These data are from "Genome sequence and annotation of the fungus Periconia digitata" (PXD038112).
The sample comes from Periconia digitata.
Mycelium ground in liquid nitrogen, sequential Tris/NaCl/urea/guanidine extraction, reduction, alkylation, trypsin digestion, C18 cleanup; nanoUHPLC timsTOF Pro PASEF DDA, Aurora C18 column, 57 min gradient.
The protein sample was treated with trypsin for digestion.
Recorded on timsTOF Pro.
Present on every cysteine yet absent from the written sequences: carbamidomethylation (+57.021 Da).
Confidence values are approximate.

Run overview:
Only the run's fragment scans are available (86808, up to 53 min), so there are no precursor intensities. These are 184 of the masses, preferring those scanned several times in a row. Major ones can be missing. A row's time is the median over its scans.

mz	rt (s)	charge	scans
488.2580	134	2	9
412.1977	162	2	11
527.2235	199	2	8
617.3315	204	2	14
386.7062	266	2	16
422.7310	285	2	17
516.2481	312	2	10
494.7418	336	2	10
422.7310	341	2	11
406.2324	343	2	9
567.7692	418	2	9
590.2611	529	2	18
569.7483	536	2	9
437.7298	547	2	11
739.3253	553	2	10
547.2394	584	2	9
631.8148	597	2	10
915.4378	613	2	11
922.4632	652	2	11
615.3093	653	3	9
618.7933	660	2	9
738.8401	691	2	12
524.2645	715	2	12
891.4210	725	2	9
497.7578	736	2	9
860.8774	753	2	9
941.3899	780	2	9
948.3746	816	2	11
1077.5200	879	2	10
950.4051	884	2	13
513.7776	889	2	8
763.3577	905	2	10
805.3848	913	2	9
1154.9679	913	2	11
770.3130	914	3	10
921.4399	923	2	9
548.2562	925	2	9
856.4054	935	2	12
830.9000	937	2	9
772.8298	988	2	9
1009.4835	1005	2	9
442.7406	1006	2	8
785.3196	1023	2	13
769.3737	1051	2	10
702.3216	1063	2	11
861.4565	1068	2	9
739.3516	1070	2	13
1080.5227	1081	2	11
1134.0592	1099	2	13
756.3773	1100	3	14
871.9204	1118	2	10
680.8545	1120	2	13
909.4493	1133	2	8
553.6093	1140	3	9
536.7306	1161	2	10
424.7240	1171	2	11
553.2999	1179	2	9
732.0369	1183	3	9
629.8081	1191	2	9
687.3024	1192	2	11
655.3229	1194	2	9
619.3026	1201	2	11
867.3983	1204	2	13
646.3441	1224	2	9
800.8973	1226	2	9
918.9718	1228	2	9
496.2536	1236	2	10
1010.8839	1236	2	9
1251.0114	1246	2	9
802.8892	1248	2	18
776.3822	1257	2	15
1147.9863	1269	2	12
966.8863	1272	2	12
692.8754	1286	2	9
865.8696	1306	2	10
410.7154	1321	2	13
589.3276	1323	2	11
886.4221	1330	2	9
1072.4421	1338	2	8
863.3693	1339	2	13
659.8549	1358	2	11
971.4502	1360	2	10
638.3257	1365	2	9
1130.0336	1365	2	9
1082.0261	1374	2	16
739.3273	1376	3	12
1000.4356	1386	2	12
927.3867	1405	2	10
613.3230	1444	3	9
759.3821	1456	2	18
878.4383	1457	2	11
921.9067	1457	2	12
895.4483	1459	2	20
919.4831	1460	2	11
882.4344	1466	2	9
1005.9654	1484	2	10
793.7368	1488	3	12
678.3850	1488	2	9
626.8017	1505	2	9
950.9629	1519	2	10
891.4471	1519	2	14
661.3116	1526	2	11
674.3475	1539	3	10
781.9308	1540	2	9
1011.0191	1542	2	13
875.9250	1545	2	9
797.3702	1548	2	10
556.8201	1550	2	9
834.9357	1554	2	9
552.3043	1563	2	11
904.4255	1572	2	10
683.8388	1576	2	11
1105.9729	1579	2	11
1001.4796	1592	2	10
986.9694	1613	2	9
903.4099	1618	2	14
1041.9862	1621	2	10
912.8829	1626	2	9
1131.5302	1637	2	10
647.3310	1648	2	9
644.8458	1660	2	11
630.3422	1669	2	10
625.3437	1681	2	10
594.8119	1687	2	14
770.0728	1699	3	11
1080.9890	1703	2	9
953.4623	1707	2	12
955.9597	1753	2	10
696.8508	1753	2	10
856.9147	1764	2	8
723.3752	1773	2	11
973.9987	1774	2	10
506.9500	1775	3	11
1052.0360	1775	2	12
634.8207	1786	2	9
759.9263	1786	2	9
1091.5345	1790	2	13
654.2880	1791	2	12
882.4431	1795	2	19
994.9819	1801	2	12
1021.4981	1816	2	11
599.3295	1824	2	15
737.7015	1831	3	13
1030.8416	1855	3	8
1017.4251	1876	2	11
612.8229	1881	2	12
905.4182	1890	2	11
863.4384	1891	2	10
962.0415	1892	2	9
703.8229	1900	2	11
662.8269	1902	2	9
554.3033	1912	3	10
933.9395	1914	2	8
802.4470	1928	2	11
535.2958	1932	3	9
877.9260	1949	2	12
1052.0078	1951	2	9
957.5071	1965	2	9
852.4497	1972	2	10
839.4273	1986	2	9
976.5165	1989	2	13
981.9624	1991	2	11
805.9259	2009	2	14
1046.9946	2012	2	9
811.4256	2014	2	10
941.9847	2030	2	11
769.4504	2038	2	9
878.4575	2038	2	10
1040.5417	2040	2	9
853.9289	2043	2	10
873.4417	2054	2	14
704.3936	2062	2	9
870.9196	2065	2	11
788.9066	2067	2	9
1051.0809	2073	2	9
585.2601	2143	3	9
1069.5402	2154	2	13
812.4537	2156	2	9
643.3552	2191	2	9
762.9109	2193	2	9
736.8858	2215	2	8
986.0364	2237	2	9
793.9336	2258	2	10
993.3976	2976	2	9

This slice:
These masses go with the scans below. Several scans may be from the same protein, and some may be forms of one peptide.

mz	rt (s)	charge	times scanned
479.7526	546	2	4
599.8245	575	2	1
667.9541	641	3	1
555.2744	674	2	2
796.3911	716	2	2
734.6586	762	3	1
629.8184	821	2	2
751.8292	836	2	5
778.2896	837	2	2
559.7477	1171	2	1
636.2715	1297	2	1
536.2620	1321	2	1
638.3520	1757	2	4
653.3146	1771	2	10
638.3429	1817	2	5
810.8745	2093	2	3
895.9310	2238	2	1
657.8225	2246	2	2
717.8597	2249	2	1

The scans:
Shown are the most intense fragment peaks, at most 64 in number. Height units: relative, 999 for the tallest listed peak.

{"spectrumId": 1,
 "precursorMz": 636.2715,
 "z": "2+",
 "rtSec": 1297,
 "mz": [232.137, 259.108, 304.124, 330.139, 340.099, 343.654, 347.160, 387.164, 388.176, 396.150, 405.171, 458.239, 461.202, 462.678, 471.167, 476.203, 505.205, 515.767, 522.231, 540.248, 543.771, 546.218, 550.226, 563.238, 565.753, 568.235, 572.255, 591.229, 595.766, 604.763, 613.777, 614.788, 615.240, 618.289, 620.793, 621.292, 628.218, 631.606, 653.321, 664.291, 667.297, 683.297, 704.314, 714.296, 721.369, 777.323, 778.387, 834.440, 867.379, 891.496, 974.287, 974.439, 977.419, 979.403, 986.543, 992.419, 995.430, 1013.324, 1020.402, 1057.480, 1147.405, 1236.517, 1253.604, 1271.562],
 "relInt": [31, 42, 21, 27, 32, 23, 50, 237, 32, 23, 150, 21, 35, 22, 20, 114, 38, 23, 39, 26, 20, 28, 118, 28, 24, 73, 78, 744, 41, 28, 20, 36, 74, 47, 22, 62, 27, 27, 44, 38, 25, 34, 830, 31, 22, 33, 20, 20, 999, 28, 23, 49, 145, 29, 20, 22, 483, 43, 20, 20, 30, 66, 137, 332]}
Likeliest peptide: EFQYIDEDGR - secure, 99%
Ion assignments: 232.137 y2; 259.108 b2-H2O; 330.139 y3-NH3; 343.654 y6-H2O²⁺; 347.160 y3; 387.164 b3-H2O; 405.171 b3; 476.203 y4; 550.226 b4-H2O; 563.238 y9-NH3²⁺; 568.235 b4; 591.229 y5; 664.291 b5-NH3; 704.314 y6; 867.379 y7; 977.419 y8-H2O; 995.430 y8

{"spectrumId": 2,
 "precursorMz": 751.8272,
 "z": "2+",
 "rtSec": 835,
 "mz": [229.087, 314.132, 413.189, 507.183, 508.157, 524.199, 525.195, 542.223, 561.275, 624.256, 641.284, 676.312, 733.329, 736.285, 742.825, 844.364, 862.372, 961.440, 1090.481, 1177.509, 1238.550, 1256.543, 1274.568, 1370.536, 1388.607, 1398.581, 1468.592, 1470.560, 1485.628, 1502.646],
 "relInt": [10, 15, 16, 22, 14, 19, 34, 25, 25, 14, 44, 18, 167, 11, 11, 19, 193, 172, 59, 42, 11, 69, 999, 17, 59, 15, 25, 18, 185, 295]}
Likeliest peptide: NNPSEVEGDDDLAK - secure, 99%
Ion assignments: 314.132 internal PSE; 525.195 b5-NH3; 624.256 b6-NH3; 641.284 b6; 676.312 y6; 733.329 y7; 742.825 parent-H2O²⁺; 844.364 y8-H2O; 862.372 y8; 961.440 y9; 1090.481 y10; 1177.509 y11; 1256.543 y12-H2O; 1274.568 y12; 1388.607 y13; 1502.646 parent

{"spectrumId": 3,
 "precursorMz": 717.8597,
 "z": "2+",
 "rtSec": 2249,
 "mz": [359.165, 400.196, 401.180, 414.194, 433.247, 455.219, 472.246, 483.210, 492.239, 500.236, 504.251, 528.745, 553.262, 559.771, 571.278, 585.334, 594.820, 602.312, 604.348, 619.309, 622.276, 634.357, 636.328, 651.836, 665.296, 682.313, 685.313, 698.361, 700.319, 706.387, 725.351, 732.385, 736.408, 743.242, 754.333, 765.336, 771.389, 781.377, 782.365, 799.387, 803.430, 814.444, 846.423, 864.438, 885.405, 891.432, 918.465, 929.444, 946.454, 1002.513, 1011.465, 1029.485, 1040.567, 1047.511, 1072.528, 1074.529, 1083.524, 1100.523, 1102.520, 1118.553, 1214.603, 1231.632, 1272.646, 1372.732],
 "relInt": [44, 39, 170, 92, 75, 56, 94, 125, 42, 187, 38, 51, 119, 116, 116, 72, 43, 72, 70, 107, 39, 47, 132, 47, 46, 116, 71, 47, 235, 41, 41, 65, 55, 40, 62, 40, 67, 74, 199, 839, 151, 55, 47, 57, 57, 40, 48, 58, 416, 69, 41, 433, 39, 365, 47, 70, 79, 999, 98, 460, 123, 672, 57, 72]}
Likeliest peptide: TGQNVAEVFTAIAN - secure, 99%
Ion assignments: 414.194 internal NVAE; 483.210 b5-NH3; 553.262 b6-H2O; 571.278 b6; 619.309 y6-NH3; 636.328 y6; 682.313 b7-H2O; 700.319 b7; 771.389 a8; 781.377 b8-H2O; 782.365 b8-NH3; 799.387 b8; 846.423 y8-H2O; 864.438 y8; 918.465 a9; 946.454 b9; 1029.485 b10-H2O; 1100.523 b11-H2O; 1214.603 b12-NH3

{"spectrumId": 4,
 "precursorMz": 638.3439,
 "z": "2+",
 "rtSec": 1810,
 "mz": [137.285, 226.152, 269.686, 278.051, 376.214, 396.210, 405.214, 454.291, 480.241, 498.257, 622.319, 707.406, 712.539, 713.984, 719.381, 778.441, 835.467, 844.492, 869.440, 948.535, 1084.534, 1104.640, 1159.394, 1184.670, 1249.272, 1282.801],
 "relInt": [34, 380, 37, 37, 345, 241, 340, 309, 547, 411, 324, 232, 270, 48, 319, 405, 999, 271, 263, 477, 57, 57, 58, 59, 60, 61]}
Likeliest peptide: EPTIGAAFLTQK - probable, 90%
Ion assignments: 376.214 y3; 480.241 b5-H2O; 498.257 b5; 622.319 b7-H2O; 707.406 y6; 778.441 y7; 835.467 y8; 948.535 y9

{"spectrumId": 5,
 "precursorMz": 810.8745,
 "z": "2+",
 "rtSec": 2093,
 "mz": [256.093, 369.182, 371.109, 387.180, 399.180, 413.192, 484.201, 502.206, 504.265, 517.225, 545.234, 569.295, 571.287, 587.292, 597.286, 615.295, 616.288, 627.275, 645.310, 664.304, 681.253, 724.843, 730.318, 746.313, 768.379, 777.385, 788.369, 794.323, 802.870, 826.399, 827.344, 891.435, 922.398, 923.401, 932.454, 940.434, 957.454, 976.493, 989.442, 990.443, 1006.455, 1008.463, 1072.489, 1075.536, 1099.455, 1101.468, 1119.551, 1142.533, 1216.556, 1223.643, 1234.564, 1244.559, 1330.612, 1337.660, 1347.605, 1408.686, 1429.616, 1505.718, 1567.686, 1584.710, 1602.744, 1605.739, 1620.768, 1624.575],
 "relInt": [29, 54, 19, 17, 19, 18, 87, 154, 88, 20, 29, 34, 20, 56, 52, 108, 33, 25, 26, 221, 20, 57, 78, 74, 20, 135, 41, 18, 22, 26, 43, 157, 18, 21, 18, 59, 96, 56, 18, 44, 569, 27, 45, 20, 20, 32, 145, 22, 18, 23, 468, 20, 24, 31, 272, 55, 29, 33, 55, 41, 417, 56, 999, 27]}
Likeliest peptide: DGTIDIDNLCSELR - secure, 99%
Ion assignments: 256.093 b3-H2O; 369.182 b4-H2O; 387.180 b4; 484.201 b5-H2O; 502.206 b5; 504.265 y4; 597.286 b6-H2O; 615.295 b6; 664.304 y5; 724.843 y12²⁺; 730.318 b7; 777.385 y6; 827.344 b8-NH3; 891.435 y7; 940.434 b9-NH3; 957.454 b9; 989.442 y8-NH3; 1006.455 y8; 1099.455 b10-H2O; 1119.551 y9; 1216.556 y10-H2O; 1234.564 y10; 1330.612 y11-NH3; 1429.616 b13-NH3; 1505.718 y13

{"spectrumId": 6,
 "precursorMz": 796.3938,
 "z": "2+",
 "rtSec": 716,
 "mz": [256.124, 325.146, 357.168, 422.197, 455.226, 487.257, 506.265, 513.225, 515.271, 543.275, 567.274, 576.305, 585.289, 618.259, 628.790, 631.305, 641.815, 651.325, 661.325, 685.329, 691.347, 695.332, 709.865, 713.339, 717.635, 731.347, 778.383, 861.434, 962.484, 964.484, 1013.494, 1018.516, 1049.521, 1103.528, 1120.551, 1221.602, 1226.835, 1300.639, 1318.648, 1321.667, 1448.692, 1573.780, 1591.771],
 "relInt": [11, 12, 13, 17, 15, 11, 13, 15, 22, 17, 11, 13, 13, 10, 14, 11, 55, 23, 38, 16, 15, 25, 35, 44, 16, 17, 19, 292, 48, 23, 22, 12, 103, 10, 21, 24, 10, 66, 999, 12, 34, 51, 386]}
Likeliest peptide: SSVPTASTPSTATQTR - probable, 90%
Ion assignments: 256.124 b3-H2O; 487.257 y4-H2O; 543.275 b6; 576.305 y5; 651.325 y13-NH3²⁺; 713.339 b8-H2O; 731.347 b8; 861.434 y8; 962.484 y9; 1049.521 y10; 1103.528 y11-NH3; 1120.551 y11; 1221.602 y12; 1300.639 y13-H2O; 1318.648 y13; 1591.771 parent

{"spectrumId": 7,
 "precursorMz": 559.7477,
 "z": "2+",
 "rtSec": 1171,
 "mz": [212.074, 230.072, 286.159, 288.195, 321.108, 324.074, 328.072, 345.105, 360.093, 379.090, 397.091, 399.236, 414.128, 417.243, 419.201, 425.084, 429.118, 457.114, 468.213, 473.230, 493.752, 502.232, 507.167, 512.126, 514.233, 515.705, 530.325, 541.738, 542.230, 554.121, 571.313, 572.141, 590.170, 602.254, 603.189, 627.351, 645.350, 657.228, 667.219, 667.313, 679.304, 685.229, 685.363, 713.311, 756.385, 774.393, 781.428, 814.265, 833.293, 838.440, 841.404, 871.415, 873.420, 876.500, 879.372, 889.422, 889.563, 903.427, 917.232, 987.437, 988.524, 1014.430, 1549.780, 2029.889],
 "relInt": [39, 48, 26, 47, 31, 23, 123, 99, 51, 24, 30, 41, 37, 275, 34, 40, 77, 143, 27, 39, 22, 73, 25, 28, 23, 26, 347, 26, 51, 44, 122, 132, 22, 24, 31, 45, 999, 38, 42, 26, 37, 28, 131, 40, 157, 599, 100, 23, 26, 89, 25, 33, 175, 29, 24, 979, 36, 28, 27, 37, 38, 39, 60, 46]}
Likeliest peptide: DNDEDLELR - secure, 99%
Ion assignments: 230.072 b2; 328.072 b3-NH3; 345.105 b3; 399.236 y3-H2O; 417.243 y3; 457.114 b4-NH3; 502.232 y8²⁺; 530.325 y4; 572.141 b5-NH3; 627.351 y5-H2O; 645.350 y5; 685.229 b6-NH3; 756.385 y6-H2O; 774.393 y6; 814.265 b7-NH3; 871.415 y7-H2O; 889.422 y7

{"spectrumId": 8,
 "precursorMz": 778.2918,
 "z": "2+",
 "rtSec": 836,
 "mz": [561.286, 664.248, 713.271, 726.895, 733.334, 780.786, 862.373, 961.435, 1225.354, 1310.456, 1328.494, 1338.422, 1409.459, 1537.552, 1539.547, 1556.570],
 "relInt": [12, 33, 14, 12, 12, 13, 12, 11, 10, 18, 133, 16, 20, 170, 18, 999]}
Likeliest peptide: NNPSEVEGDDDLAK and an iron(III) ion in place of three protons (+52.911 Da), position not fixed by the fragments - uncertain, 40%
Ion assignments: 561.286 y5; 664.248 y12²⁺; 733.334 y7; 862.373 y8; 961.435 y9; 1225.354 b11; 1310.456 y12-NH3; 1338.422 b12; 1409.459 b13

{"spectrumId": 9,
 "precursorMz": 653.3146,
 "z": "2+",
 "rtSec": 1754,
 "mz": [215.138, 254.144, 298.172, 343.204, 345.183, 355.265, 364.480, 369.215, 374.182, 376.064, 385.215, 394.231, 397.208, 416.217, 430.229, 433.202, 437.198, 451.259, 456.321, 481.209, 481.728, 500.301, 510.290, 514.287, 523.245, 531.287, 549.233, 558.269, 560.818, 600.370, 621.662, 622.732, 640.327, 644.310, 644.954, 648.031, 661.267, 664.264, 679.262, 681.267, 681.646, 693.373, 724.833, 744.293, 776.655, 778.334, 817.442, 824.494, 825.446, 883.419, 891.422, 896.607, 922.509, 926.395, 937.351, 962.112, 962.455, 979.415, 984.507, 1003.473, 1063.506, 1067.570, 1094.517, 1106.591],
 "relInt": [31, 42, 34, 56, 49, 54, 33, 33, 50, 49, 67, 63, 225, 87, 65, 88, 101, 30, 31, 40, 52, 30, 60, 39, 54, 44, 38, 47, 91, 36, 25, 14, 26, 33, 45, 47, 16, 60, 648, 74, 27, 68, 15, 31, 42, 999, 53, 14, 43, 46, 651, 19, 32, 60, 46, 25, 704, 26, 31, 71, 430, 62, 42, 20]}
Likeliest peptide: ELTALVMDEER - secure, 99%
Ion assignments: 215.138 a2; 397.208 b4-H2O; 433.202 y3; 481.728 y8²⁺; 510.290 b5-H2O; 523.245 y9-H2O²⁺; 644.310 parent-H2O²⁺; 661.267 y5-H2O; 679.262 y5; 778.334 y6; 891.422 y7; 962.455 y8; 1063.506 y9

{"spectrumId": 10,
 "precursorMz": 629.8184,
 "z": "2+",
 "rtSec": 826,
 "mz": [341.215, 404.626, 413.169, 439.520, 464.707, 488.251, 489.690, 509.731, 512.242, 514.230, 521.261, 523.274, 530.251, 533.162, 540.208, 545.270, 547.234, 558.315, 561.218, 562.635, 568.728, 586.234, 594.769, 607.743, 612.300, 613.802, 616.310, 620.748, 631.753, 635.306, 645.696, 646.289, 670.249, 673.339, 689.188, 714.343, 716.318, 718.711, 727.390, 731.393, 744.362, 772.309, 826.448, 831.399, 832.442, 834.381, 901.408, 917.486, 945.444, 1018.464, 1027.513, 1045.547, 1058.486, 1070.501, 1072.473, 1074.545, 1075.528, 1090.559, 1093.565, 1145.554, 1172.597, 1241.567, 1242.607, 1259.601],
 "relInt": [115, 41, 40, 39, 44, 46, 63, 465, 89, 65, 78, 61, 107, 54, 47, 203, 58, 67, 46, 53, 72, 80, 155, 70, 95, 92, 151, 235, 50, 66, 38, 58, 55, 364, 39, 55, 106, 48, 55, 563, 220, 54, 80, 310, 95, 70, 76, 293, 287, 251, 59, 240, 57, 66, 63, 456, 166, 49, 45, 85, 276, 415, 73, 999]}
Likeliest peptide: LSLNSAGAGAGANR - secure, 99%
Ion assignments: 464.707 y11-NH3²⁺; 488.251 y5; 521.261 y12-NH3²⁺; 545.270 y6; 616.310 y7; 673.339 y8; 744.362 y9; 831.399 y10; 945.444 y11; 1145.554 y13

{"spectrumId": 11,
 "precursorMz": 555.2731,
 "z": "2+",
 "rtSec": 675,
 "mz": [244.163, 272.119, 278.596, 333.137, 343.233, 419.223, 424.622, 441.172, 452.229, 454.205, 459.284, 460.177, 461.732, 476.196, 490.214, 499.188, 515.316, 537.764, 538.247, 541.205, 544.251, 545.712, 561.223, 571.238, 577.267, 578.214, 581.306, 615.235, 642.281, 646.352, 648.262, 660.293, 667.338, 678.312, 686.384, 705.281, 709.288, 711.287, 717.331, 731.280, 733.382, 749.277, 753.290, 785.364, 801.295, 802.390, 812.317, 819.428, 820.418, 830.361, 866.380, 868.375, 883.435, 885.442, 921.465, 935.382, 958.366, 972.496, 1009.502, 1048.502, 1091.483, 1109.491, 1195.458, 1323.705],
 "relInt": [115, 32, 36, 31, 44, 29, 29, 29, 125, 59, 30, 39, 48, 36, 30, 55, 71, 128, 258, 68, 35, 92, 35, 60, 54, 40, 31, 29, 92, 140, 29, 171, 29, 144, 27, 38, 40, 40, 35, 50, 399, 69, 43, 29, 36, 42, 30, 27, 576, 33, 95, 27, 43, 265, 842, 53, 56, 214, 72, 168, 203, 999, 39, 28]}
Likeliest peptide: unidentified

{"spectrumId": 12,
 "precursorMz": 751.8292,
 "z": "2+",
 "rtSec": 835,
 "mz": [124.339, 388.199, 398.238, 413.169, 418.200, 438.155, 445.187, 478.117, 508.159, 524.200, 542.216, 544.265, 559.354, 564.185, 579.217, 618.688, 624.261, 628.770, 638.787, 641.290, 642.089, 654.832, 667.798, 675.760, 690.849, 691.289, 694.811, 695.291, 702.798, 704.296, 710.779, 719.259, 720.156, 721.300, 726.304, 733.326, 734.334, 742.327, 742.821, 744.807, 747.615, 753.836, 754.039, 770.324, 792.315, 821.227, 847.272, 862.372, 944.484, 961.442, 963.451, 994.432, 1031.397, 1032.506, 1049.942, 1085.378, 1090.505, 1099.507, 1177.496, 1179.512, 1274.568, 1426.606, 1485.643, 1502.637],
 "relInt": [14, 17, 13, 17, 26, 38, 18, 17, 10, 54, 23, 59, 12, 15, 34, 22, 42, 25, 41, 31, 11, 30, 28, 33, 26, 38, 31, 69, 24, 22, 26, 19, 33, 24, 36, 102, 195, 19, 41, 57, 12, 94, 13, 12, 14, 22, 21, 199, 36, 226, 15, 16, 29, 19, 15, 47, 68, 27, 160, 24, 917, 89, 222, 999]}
The same precursor as scan 2 and at about the same time. The peaks in common include scan 2's b6, y7, y8, y9, y10, y11 and y12.
Likeliest peptide: NNPSEVEGDDDLAK - probable, 90%
Ion assignments: 413.169 b4; 445.187 internal SEVE; 524.200 b5-H2O; 542.216 b5; 544.265 y5-NH3; 624.261 b6-NH3; 628.770 y12-H2O²⁺; 641.290 b6; 694.811 y13²⁺; 733.326 y7; 742.821 parent-H2O²⁺; 770.324 b7; 862.372 y8; 961.442 y9; 1090.505 y10; 1177.496 y11; 1274.568 y12

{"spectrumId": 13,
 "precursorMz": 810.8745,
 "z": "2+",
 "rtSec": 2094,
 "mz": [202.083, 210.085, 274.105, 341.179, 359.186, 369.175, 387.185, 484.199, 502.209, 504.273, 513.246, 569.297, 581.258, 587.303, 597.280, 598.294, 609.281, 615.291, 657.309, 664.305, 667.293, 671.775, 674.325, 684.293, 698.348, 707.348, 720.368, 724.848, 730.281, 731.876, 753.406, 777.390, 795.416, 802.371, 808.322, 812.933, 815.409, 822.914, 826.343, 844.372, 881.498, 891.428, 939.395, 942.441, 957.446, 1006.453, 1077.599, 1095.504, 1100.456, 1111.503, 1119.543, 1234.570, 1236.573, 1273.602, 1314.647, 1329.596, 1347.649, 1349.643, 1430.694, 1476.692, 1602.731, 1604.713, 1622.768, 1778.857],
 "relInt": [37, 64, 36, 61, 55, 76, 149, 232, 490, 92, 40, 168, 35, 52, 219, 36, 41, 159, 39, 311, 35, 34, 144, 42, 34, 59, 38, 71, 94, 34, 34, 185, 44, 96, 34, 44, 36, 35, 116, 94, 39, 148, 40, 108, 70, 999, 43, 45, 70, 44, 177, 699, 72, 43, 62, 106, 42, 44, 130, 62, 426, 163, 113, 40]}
Same precursor as scan 5 and at about the same time. Recurring here: that scan's y4, y5, y6, y7, y8, y9, y10 and y12²⁺.
Likeliest peptide: DGTIDIDNLCSELR - secure, 99%
Ion assignments: 274.105 b3; 369.175 b4-H2O; 387.185 b4; 484.199 b5-H2O; 502.209 b5; 504.273 y4; 587.303 a6; 597.280 b6-H2O; 609.281 y10-NH3²⁺; 615.291 b6; 664.305 y5; 674.325 y11²⁺; 724.848 y12²⁺; 777.390 y6; 802.371 parent-NH3²⁺; 826.343 b8-H2O; 844.372 b8; 891.428 y7; 957.446 b9; 1006.453 y8; 1100.456 b10-NH3; 1119.543 y9; 1234.570 y10; 1347.649 y11; 1430.694 y12-H2O

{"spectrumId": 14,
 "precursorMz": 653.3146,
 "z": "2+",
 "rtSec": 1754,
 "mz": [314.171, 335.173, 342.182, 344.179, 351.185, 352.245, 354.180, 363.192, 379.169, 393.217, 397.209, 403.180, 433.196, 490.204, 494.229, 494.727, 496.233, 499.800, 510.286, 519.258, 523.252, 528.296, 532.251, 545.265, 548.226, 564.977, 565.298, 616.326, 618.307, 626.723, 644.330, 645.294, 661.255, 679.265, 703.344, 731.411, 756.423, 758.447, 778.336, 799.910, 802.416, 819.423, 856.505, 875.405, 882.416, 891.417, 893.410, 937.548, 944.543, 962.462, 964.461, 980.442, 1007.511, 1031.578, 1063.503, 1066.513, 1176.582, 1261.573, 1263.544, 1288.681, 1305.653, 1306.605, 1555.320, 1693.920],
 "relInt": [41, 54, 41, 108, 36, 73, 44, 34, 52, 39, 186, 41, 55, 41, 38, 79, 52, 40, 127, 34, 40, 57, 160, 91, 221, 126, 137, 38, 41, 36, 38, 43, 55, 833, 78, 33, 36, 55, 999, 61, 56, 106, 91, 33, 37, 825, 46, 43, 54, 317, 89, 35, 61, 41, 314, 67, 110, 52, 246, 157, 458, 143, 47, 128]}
The same precursor as scan 9 and at about the same time. Recurring here: scan 9's y3, y5, y6, y7, y8 and y9.
Likeliest peptide: ELTALVMDEER - secure, 99%
Ion assignments: 344.179 b3; 397.209 b4-H2O; 433.196 y3; 510.286 b5-H2O; 523.252 y9-H2O²⁺; 528.296 b5; 532.251 y9²⁺; 548.226 y4; 661.255 y5-H2O; 679.265 y5; 778.336 y6; 891.417 y7; 962.462 y8; 1063.503 y9; 1176.582 y10

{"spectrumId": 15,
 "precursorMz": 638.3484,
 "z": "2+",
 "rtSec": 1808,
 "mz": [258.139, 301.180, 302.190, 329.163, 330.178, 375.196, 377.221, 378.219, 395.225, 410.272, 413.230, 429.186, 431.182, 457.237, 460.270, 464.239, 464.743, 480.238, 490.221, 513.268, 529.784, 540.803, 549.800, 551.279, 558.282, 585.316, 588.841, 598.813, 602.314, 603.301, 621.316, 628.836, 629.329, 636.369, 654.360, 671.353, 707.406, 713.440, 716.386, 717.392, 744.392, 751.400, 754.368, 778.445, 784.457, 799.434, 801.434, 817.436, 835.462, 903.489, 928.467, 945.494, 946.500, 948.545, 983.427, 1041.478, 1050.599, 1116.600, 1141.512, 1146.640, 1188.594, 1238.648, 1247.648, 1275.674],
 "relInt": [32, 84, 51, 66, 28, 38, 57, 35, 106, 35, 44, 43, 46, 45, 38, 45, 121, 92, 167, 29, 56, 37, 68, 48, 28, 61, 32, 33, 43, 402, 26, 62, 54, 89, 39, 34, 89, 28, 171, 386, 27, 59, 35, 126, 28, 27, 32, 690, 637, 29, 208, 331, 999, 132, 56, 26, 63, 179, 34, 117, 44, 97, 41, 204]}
Same precursor as scan 4 and at about the same time. Recurring here: scan 4's y6, y7, y8 and y9.
Likeliest peptide: EPTIGAAFLTQK - secure, 99%
Ion assignments: 480.238 b5-H2O; 551.279 b6-H2O; 636.369 y5; 707.406 y6; 778.445 y7; 835.462 y8; 948.545 y9; 1146.640 y11

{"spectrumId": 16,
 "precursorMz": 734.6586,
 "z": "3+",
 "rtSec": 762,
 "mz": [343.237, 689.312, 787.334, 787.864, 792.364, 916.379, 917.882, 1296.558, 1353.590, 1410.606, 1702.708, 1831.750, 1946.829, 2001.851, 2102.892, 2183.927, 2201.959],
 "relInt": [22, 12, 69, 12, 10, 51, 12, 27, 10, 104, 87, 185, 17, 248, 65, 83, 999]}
Likeliest peptide: VTGIEEYGGGQHGGGGGGPSTDGR - probable, 90%
Ion assignments: 689.312 y7; 787.334 y18²⁺; 792.364 b7; 916.379 y20²⁺; 1296.558 y15; 1353.590 y16; 1410.606 y17; 1702.708 y19; 1831.750 y20; 2001.851 y22; 2102.892 y23; 2201.959 parent

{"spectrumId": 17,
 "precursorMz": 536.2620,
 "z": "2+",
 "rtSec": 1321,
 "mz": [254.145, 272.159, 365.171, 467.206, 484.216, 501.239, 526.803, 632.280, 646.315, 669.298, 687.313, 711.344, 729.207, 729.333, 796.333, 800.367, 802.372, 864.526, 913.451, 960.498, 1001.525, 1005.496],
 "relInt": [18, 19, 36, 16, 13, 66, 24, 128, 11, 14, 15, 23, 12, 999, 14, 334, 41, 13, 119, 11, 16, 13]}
Likeliest peptide: ASLAPMYYR - secure, 99%
Ion assignments: 254.145 b3-H2O; 272.159 b3; 365.171 y5²⁺; 484.216 y3-NH3; 501.239 y3; 632.280 y4; 729.333 y5; 800.367 y6; 913.451 y7

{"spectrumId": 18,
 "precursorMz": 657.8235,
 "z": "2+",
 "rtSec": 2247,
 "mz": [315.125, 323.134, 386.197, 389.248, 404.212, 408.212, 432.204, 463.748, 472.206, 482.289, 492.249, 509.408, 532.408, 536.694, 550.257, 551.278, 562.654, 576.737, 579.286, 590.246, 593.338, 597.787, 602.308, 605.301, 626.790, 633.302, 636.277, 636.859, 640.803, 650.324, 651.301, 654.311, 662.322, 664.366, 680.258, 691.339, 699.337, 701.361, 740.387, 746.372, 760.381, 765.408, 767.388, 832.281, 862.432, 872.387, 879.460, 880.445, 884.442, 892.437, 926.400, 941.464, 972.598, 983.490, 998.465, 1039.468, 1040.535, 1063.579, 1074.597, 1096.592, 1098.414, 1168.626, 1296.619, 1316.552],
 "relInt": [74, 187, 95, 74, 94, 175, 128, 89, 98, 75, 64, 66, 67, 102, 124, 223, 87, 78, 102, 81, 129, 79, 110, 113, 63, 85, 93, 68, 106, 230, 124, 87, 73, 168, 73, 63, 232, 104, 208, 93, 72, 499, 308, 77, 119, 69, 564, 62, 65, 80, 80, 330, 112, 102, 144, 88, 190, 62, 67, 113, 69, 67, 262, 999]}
Likeliest peptide: [-17.0265]-QPNLNTLFEQK - probable, 90%
Ion assignments: 323.134 b3; 386.197 y3-H2O; 404.212 y3; 550.257 b5; 551.278 y4; 602.308 y10²⁺; 633.302 b6-H2O; 651.301 b6; 664.366 y5; 746.372 b7-H2O; 765.408 y6; 862.432 y7-NH3; 879.460 y7

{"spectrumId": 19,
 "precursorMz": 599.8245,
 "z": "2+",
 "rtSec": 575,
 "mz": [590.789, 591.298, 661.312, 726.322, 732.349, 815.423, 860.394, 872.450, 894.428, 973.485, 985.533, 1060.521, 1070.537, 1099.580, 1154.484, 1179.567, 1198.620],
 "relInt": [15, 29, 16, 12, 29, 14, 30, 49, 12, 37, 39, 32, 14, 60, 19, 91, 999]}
Likeliest peptide: VNLGSARPEGAK - probable, 90%
Ion assignments: 815.423 y8; 872.450 y9; 985.533 y10; 1099.580 y11
Probable second peptide in the scan: HSLQAVEEER, 2+, precursor 599.29. Ions: 661.312 y5; 732.349 y6; 894.428 b8; 1060.521 y9

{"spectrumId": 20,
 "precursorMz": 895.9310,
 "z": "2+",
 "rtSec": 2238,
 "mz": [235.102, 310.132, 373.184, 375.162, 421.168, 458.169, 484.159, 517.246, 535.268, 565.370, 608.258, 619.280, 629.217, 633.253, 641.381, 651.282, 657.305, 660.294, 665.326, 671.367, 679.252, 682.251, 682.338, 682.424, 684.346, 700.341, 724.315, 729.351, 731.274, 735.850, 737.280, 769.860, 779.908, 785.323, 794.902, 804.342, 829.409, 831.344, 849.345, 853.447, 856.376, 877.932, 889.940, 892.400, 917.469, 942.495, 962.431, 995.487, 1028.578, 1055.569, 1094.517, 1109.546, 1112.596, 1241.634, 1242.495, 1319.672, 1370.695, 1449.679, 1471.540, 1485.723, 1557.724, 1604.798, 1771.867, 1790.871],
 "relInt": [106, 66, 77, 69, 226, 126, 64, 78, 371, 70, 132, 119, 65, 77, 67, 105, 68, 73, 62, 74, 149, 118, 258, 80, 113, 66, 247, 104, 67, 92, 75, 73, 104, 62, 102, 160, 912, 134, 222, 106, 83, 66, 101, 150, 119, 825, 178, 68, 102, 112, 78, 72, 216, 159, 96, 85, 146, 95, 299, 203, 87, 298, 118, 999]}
Likeliest peptide: AYADEEGLLFFETSAK - probable, 90%
Ion assignments: 421.168 b4; 535.268 y5; 665.326 y6-NH3; 679.252 b6; 682.338 y6; 769.860 y14-H2O²⁺; 829.409 y7; 831.344 b8-H2O; 942.495 y8; 962.431 b9; 1055.569 y9; 1112.596 y10; 1241.634 y11; 1370.695 y12; 1485.723 y13

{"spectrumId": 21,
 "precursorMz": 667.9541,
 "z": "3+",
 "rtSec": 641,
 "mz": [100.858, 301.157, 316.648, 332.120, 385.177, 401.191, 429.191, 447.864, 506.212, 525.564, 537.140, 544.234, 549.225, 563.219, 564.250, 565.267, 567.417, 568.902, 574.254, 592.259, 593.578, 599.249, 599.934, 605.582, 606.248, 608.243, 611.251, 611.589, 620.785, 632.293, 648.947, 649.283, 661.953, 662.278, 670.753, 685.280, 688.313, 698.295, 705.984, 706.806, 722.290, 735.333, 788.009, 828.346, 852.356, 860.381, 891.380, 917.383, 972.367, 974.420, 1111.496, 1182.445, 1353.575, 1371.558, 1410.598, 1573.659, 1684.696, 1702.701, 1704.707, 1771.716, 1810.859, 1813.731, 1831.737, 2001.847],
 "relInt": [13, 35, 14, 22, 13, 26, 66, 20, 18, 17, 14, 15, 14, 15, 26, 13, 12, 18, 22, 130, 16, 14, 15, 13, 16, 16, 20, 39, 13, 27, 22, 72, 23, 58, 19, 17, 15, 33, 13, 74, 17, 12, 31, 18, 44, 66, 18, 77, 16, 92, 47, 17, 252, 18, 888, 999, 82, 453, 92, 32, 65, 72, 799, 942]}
Relative to scan 16, this peptide measures about 200.11 Da lighter. Shared peaks include that scan's y16, y17, y19 and y20. Moved by the same mass: that scan's b7 to 592.259 (b5 here).
Likeliest peptide: GIEEYGGGQHGGGGGGPSTDGR - probable, 90%
Ion assignments: 316.648 y6²⁺; 429.191 b4; 506.212 b10-NH3²⁺; 563.219 b12-NH3²⁺; 574.254 b5-H2O; 592.259 b5; 611.251 y20³⁺; 611.589 y20³⁺ isotope; 632.293 y6; 648.947 y21³⁺; 649.283 b6; 661.953 parent-H2O³⁺; 662.278 parent-NH3³⁺; 828.346 b19²⁺; 860.381 y10; 891.380 b9; 917.383 y11; 974.420 y12; 1111.496 y13; 1353.575 y16; 1410.598 y17; 1573.659 y18; 1684.696 y19-H2O; 1702.701 y19; 1813.731 y20-H2O; 1831.737 y20; 2001.847 parent

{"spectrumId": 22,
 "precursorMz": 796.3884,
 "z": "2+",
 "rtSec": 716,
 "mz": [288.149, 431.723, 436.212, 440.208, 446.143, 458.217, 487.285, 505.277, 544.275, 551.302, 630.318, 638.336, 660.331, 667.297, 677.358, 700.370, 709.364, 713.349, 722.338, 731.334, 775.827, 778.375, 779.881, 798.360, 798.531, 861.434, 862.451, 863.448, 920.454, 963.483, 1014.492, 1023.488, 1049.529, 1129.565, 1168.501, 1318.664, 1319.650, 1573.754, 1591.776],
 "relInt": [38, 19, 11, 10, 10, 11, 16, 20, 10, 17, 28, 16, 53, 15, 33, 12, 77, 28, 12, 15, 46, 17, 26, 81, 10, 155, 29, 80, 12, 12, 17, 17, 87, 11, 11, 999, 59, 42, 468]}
The same precursor as scan 6 and at about the same time. Shared peaks include that scan's y8, y10 and y13.
Likeliest peptide: SSVPTASTPSTATQTR - probable, 90%
Ion assignments: 505.277 y4; 630.318 b7; 660.331 y6-NH3; 677.358 y6; 700.370 y14-H2O²⁺; 709.364 y14²⁺; 713.349 b8-H2O; 861.434 y8; 1049.529 y10; 1318.664 y13

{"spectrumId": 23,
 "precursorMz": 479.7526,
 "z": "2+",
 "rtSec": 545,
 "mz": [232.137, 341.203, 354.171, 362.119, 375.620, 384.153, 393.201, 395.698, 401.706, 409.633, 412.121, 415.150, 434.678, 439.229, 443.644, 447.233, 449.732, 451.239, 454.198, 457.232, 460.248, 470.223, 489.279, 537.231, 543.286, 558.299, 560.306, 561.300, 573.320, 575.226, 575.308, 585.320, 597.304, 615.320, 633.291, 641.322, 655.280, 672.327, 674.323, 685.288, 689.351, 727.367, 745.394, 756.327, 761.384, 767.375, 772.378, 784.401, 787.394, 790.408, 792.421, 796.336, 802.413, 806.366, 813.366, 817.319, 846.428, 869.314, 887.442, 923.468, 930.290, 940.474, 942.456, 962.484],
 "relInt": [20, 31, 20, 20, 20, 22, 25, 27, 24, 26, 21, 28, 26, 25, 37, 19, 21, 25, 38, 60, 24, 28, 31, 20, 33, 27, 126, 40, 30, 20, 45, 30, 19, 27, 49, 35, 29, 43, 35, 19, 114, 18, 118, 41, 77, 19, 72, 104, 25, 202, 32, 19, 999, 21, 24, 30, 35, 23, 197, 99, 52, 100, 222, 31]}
Likeliest peptide: GVGGQTNLGR - favoured, 80%
Ion assignments: 232.137 y2; 393.201 y8-NH3²⁺; 401.706 y8²⁺; 451.239 y9²⁺; 457.232 internal QTNL; 543.286 y5-NH3; 560.306 y5; 727.367 b8; 745.394 y7; 767.375 b9-NH3; 784.401 b9; 802.413 y8

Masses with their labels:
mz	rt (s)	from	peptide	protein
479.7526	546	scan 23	GVGGQTNLGR (uncertain)	Ras-domain-containing protein (A0A9W4XQK7), if the peptide is right
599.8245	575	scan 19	VNLGSARPEGAK	Ras-domain-containing protein (A0A9W4XQK7)
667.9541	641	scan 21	GIEEYGGGQHGGGGGGPSTDGR	ENTH domain-containing protein (A0A9W4XMP0)
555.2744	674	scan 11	no label	-
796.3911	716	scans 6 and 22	SSVPTASTPSTATQTR	BZIP domain-containing protein (A0A9W4U8S6)
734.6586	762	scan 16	VTGIEEYGGGQHGGGGGGPSTDGR	ENTH domain-containing protein (A0A9W4XMP0)
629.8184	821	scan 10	LSLNSAGAGAGANR	BZIP domain-containing protein (A0A9W4U8S6)
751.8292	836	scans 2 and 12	NNPSEVEGDDDLAK	ENTH domain-containing protein (A0A9W4XMP0)
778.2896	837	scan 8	NNPSEVEGDDDLAK and an iron(III) ion in place of three protons (+52.911 Da), position not fixed by the fragments (only a guess)	ENTH domain-containing protein (A0A9W4XMP0), if the peptide is right
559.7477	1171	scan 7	DNDEDLELR	ENTH domain-containing protein (A0A9W4XMP0)
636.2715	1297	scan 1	EFQYIDEDGR	ENTH domain-containing protein (A0A9W4XMP0)
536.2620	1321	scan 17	ASLAPMYYR	Ras-domain-containing protein (A0A9W4XQK7)
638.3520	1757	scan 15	EPTIGAAFLTQK	Ras-domain-containing protein (A0A9W4XQK7)
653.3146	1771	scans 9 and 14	ELTALVMDEER	ENTH domain-containing protein (A0A9W4XMP0)
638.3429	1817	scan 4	EPTIGAAFLTQK	Ras-domain-containing protein (A0A9W4XQK7)
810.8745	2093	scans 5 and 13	DGTIDIDNLCSELR	BZIP domain-containing protein (A0A9W4U8S6)
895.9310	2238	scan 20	AYADEEGLLFFETSAK	Ras-domain-containing protein (A0A9W4XQK7)
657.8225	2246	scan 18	[-17.0265]-QPNLNTLFEQK	ENTH domain-containing protein (A0A9W4XMP0)
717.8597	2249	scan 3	TGQNVAEVFTAIAN	Ras-domain-containing protein (A0A9W4XQK7)

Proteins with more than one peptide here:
- Scans 1, 2, 7, 9, 12, 14, 16, 18 and 21: 7 peptides of ENTH domain-containing protein (PDIGIT_LOCUS3739, A0A9W4XMP0). These scans cover residues 107-116, 128-138, 153-176, 185-193, 213-226 and 434-444 of its 590 residues. Scan 8 may belong here too.
- Scans 3, 4, 15, 17, 19 and 20: 5 peptides of Ras-domain-containing protein (PDIGIT_LOCUS6881, A0A9W4XQK7). These scans cover residues 43-54, 76-84, 171-200 and 227-238 of its 243 residues. Scan 23 may belong here too.
- Scans 5, 6, 10, 13 and 22: 3 peptides of BZIP domain-containing protein (PDIGIT_LOCUS3295, A0A9W4U8S6). These scans cover residues 233-246, 294-309 and 541-554 of its 585 residues.